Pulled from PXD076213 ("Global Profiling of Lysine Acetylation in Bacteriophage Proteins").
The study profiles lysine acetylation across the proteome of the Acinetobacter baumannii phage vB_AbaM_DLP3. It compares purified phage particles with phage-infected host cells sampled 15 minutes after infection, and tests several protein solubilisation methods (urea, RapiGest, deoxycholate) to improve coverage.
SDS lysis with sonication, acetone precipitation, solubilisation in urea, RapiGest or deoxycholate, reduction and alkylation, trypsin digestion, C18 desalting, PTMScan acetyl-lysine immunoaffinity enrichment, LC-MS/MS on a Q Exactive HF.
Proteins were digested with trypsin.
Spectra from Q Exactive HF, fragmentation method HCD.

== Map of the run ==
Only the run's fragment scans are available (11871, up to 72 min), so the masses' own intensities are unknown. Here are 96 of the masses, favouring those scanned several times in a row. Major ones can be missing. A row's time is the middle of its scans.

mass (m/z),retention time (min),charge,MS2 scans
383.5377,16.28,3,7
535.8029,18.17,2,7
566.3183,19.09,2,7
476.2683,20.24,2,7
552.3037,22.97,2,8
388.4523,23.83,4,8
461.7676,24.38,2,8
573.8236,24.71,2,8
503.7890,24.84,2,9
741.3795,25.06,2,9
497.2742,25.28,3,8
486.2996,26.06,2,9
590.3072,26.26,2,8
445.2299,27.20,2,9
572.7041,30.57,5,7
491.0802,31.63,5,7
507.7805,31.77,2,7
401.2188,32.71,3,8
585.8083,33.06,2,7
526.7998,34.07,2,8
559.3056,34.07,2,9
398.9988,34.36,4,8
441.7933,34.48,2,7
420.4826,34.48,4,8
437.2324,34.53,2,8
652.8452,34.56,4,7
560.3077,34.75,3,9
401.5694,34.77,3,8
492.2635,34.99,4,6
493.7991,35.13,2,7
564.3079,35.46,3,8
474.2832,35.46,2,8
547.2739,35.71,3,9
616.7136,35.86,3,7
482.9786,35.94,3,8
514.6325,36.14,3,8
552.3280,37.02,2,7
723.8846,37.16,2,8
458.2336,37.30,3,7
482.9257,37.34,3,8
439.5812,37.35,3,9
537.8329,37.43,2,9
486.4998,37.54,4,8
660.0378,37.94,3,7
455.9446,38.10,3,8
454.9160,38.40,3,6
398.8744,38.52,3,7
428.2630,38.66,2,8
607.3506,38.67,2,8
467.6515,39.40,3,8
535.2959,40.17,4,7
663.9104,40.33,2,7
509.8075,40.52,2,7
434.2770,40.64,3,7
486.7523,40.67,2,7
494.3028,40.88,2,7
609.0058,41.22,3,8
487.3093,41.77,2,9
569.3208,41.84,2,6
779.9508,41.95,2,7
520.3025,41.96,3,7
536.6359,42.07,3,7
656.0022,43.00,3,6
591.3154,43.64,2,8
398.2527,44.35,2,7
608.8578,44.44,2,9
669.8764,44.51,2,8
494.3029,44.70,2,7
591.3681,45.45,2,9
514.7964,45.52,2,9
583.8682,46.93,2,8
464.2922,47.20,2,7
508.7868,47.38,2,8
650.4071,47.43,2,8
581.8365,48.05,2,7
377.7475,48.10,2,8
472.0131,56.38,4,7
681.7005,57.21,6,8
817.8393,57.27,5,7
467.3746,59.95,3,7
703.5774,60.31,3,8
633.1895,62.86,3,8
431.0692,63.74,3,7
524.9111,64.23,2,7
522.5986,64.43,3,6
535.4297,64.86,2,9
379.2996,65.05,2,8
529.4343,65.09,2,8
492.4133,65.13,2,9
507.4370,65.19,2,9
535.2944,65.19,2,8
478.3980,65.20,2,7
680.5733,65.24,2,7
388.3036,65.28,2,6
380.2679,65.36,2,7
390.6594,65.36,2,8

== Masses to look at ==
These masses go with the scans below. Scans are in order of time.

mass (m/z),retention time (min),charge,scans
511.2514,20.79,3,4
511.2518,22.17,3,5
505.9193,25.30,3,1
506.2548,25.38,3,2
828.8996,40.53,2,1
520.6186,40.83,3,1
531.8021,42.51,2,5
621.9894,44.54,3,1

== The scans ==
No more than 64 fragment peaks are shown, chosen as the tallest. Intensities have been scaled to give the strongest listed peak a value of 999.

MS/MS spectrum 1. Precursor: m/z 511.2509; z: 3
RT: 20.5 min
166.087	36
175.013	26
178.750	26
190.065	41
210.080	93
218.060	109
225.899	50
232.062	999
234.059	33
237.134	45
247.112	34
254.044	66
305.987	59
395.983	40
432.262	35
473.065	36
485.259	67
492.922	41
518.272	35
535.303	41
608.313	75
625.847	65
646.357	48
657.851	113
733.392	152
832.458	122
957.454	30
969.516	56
Match: GC[Carbamidomethyl]VM[Oxidation]VHVSDVASVR
Conf.: 0.99
Annotation:
166.087	36 ?
175.013	26 ?
178.750	26 ?
190.065	41 a2+
210.080	93 ?
218.060	109 b2+
225.899	50 ?
232.062	999 ?
234.059	33 ?
237.134	45 ?
247.112	34 ?
254.044	66 ?
305.987	59 ?
395.983	40 ?
432.262	35 y4+
473.065	36 ?
485.259	67 y9++
492.922	41 ?
518.272	35 ?
535.303	41 ?
608.313	75 y11++
625.847	65 y12-CH4SO++
646.357	48 y6+
657.851	113 y12++
733.392	152 y7+
832.458	122 y8+
957.454	30 ?
969.516	56 y9+

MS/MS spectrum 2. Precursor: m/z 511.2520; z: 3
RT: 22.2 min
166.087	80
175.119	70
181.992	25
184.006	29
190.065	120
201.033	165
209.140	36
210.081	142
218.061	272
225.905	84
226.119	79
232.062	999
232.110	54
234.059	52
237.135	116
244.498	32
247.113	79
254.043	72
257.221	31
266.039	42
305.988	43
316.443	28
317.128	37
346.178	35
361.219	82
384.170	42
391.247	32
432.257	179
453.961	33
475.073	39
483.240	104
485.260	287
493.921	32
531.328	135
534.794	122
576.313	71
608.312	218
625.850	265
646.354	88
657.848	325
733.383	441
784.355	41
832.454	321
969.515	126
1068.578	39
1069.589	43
Same precursor as scan 1, but 2 min later. The peaks in common include that scan's y4+, y6+, y7+, y8+, y9+, y9++, y11++ and y12++.
Match: GC[Carbamidomethyl]VM[Oxidation]VHVSDVASVR
Conf.: 0.99
Annotation:
166.087	80 ?
175.119	70 y1+
181.992	25 ?
184.006	29 ?
190.065	120 a2+
201.033	165 ?
209.140	36 internal VH-CO
210.081	142 ?
218.061	272 b2+
225.905	84 ?
226.119	79 ?
232.062	999 ?
232.110	54 ?
234.059	52 ?
237.135	116 internal VH
244.498	32 ?
247.113	79 internal VM[Oxidation]
254.043	72 ?
257.221	31 ?
266.039	42 ?
305.988	43 ?
316.443	28 ?
317.128	37 b3+
346.178	35 internal VM[Oxidation]V
361.219	82 y3+
384.170	42 internal M[Oxidation]VH
391.247	32 ?
432.257	179 y4+
453.961	33 ?
475.073	39 ?
483.240	104 internal VM[Oxidation]VH
485.260	287 y9++
493.921	32 ?
531.328	135 y5+
534.794	122 y10++
576.313	71 y11-CH4SO++
608.312	218 y11++
625.850	265 y12-CH4SO++
646.354	88 y6+
657.848	325 y12++
733.383	441 y7+
784.355	41 ?
832.454	321 y8+
969.515	126 y9+
1068.578	39 y10+
1069.589	43 y10+ iso1

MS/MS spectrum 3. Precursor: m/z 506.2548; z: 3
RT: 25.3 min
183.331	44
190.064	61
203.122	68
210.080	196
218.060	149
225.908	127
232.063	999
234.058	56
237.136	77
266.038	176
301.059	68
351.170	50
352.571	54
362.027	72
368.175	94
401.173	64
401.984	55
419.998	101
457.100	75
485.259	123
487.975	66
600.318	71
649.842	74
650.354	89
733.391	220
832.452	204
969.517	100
Match: GC[Carbamidomethyl]VMVHVSDVASVR with an M+1 precursor
Conf.: 0.90
Annotation:
183.331	44 ?
190.064	61 a2+
203.122	68 ?
210.080	196 ?
218.060	149 b2+
225.908	127 ?
232.063	999 ?
234.058	56 ?
237.136	77 ?
266.038	176 ?
301.059	68 ?
351.170	50 ?
352.571	54 ?
362.027	72 ?
368.175	94 internal MVH
401.173	64 ?
401.984	55 ?
419.998	101 ?
457.100	75 ?
485.259	123 y9++
487.975	66 ?
600.318	71 y11++
649.842	74 y12++
650.354	89 ?
733.391	220 y7+
832.452	204 y8+
969.517	100 y9+

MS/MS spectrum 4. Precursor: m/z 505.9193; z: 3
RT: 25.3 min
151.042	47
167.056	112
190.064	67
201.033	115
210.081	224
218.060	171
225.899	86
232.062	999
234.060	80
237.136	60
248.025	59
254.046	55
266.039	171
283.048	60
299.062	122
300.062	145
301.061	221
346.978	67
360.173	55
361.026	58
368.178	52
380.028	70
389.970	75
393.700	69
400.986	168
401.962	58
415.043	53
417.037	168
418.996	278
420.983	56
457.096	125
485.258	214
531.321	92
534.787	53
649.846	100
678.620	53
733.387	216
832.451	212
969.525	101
Against scan 1, the neutral mass is about 15.99 Da lighter. Shared peaks include scan 1's b2+, y7+, y8+, y9+ and y9++. Shifted by that mass, divided by the ion's charge: that scan's y12++ to 649.846.
Match: GC[Carbamidomethyl]VMVHVSDVASVR
Conf.: 0.90
Annotation:
151.042	47 ?
167.056	112 ?
190.064	67 a2+
201.033	115 ?
210.081	224 ?
218.060	171 b2+
225.899	86 ?
232.062	999 ?
234.060	80 ?
237.136	60 ?
248.025	59 ?
254.046	55 ?
266.039	171 ?
283.048	60 ?
299.062	122 ?
300.062	145 ?
301.061	221 ?
346.978	67 ?
360.173	55 ?
361.026	58 ?
368.178	52 ?
380.028	70 ?
389.970	75 ?
393.700	69 ?
400.986	168 ?
401.962	58 ?
415.043	53 ?
417.037	168 ?
418.996	278 ?
420.983	56 ?
457.096	125 ?
485.258	214 y9++
531.321	92 y5+
534.787	53 y10++
649.846	100 y12++
678.620	53 ?
733.387	216 y7+
832.451	212 y8+
969.525	101 y9+

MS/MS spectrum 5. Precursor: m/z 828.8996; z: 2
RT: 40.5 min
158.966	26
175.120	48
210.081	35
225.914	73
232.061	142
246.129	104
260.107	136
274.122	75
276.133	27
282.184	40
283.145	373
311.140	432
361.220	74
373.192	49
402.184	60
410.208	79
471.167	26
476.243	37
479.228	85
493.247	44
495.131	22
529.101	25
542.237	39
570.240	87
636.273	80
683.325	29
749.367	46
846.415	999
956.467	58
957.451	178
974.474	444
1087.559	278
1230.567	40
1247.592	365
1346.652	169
Match: FYVC[Carbamidomethyl]IQPLC[Carbamidomethyl]DSVR
Conf.: 0.99
Annotation:
158.966	26 ?
175.120	48 y1+
210.081	35 ?
225.914	73 ?
232.061	142 ?
246.129	104 internal C[Carbamidomethyl]I-CO
260.107	136 internal VC[Carbamidomethyl]
274.122	75 internal C[Carbamidomethyl]I
276.133	27 ?
282.184	40 ?
283.145	373 a2+
311.140	432 b2+
361.220	74 y3+
373.192	49 internal VC[Carbamidomethyl]I
402.184	60 internal C[Carbamidomethyl]IQ
410.208	79 b3+
471.167	26 ?
476.243	37 y4+
479.228	85 y8-NH3++
493.247	44 ?
495.131	22 ?
529.101	25 ?
542.237	39 ?
570.240	87 b4+
636.273	80 y5+
683.325	29 b5+
749.367	46 y6+
846.415	999 y7+
956.467	58 y8-H2O+
957.451	178 y8-NH3+
974.474	444 y8+
1087.559	278 y9+
1230.567	40 y10-NH3+
1247.592	365 y10+
1346.652	169 y11+

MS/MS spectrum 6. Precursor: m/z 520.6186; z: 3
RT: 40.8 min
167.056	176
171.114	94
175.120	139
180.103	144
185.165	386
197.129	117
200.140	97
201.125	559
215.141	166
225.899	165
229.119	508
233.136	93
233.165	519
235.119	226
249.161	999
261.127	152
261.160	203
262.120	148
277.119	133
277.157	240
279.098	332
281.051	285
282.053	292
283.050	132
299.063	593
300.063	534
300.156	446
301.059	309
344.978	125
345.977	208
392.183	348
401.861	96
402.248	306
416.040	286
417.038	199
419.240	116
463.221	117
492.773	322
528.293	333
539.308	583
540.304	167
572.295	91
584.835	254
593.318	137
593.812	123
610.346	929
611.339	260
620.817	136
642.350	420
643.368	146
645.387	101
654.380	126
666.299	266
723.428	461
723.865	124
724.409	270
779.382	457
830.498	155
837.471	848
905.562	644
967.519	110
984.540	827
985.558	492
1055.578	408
Match: IYDLAFNLAHNLR
Conf.: 0.99
Annotation:
167.056	176 ?
171.114	94 ?
175.120	139 y1+
180.103	144 ?
185.165	386 ?
197.129	117 ?
200.140	97 ?
201.125	559 internal DL-CO
215.141	166 ?
225.899	165 ?
229.119	508 internal DL
233.136	93 ?
233.165	519 ?
235.119	226 ?
249.161	999 a2+
261.127	152 ?
261.160	203 ?
262.120	148 internal FN
277.119	133 ?
277.157	240 b2+
279.098	332 internal YD
281.051	285 ?
282.053	292 ?
283.050	132 ?
299.063	593 ?
300.063	534 ?
300.156	446 internal DLA
301.059	309 ?
344.978	125 ?
345.977	208 ?
392.183	348 b3+
401.861	96 ?
402.248	306 y3+
416.040	286 ?
417.038	199 ?
419.240	116 y7++
463.221	117 internal YDLA
492.773	322 y8++
528.293	333 y9++
539.308	583 y4+
540.304	167 ?
572.295	91 ?
584.835	254 y10++
593.318	137 y5-NH3+
593.812	123 ?
610.346	929 y5+
611.339	260 ?
620.817	136 ?
642.350	420 y11++
643.368	146 ?
645.387	101 ?
654.380	126 ?
666.299	266 ?
723.428	461 y6+
723.865	124 ?
724.409	270 ?
779.382	457 ?
830.498	155 ?
837.471	848 y7+
905.562	644 ?
967.519	110 y8-NH3+
984.540	827 y8+
985.558	492 ?
1055.578	408 y9+

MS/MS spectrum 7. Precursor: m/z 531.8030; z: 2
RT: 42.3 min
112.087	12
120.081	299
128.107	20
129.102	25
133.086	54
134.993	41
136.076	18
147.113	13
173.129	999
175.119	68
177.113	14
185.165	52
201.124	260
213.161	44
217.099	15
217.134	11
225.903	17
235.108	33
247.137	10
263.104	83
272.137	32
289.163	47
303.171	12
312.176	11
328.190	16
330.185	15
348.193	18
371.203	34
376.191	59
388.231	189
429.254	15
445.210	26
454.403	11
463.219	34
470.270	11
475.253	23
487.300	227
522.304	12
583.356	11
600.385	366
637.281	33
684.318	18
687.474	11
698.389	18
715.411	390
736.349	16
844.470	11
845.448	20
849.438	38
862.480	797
Match: SIFDLVVNR
Conf.: 0.99
Annotation:
112.087	12 R-NH3 immonium
120.081	299 F immonium
128.107	20 ?
129.102	25 ?
133.086	54 ?
134.993	41 ?
136.076	18 ?
147.113	13 ?
173.129	999 a2+
175.119	68 y1+
177.113	14 ?
185.165	52 internal LV-CO
201.124	260 b2+
213.161	44 internal LV
217.099	15 ?
217.134	11 ?
225.903	17 ?
235.108	33 internal FD-CO
247.137	10 ?
263.104	83 internal FD
272.137	32 y2-NH3+
289.163	47 y2+
303.171	12 ?
312.176	11 ?
328.190	16 internal DLV
330.185	15 b3-H2O+
348.193	18 b3+
371.203	34 y3-NH3+
376.191	59 ?
388.231	189 y3+
429.254	15 ?
445.210	26 b4-H2O+
454.403	11 ?
463.219	34 b4+
470.270	11 y4-NH3+
475.253	23 internal FDLV
487.300	227 y4+
522.304	12 ?
583.356	11 y5-NH3+
600.385	366 y5+
637.281	33 ?
684.318	18 ?
687.474	11 ?
698.389	18 y6-NH3+
715.411	390 y6+
736.349	16 ?
844.470	11 y7-H2O+
845.448	20 y7-NH3+
849.438	38 ?
862.480	797 y7+

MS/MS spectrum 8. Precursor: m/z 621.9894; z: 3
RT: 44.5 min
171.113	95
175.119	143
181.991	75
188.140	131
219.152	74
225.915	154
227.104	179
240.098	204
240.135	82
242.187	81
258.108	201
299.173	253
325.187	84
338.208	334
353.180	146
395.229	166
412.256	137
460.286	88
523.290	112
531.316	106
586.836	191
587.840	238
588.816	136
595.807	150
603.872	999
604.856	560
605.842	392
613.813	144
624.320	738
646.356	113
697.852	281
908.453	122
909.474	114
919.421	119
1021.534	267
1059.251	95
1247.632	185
Match: EQIVFPEIDFDKIDR
Conf.: 0.99
Annotation:
171.113	95 ?
175.119	143 y1+
181.991	75 ?
188.140	131 ?
219.152	74 ?
225.915	154 ?
227.104	179 ?
240.098	204 b2-H2O+
240.135	82 ?
242.187	81 ?
258.108	201 b2+
299.173	253 ?
325.187	84 ?
338.208	334 ?
353.180	146 b3-H2O+
395.229	166 ?
412.256	137 ?
460.286	88 ?
523.290	112 ?
531.316	106 ?
586.836	191 ?
587.840	238 ?
588.816	136 ?
595.807	150 ?
603.872	999 ?
604.856	560 ?
605.842	392 ?
613.813	144 ?
624.320	738 y10++
646.356	113 y5+
697.852	281 y11++
908.453	122 y7+
909.474	114 ?
919.421	119 ?
1021.534	267 y8+
1059.251	95 ?
1247.632	185 y10+

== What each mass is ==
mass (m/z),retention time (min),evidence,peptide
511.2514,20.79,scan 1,GC[Carbamidomethyl]VM[Oxidation]VHVSDVASVR
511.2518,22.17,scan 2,GC[Carbamidomethyl]VM[Oxidation]VHVSDVASVR
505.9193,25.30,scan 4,GC[Carbamidomethyl]VMVHVSDVASVR
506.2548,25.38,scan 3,GC[Carbamidomethyl]VMVHVSDVASVR with an M+1 precursor
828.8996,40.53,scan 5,FYVC[Carbamidomethyl]IQPLC[Carbamidomethyl]DSVR
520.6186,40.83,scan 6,IYDLAFNLAHNLR
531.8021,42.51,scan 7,SIFDLVVNR
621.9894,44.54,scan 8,EQIVFPEIDFDKIDR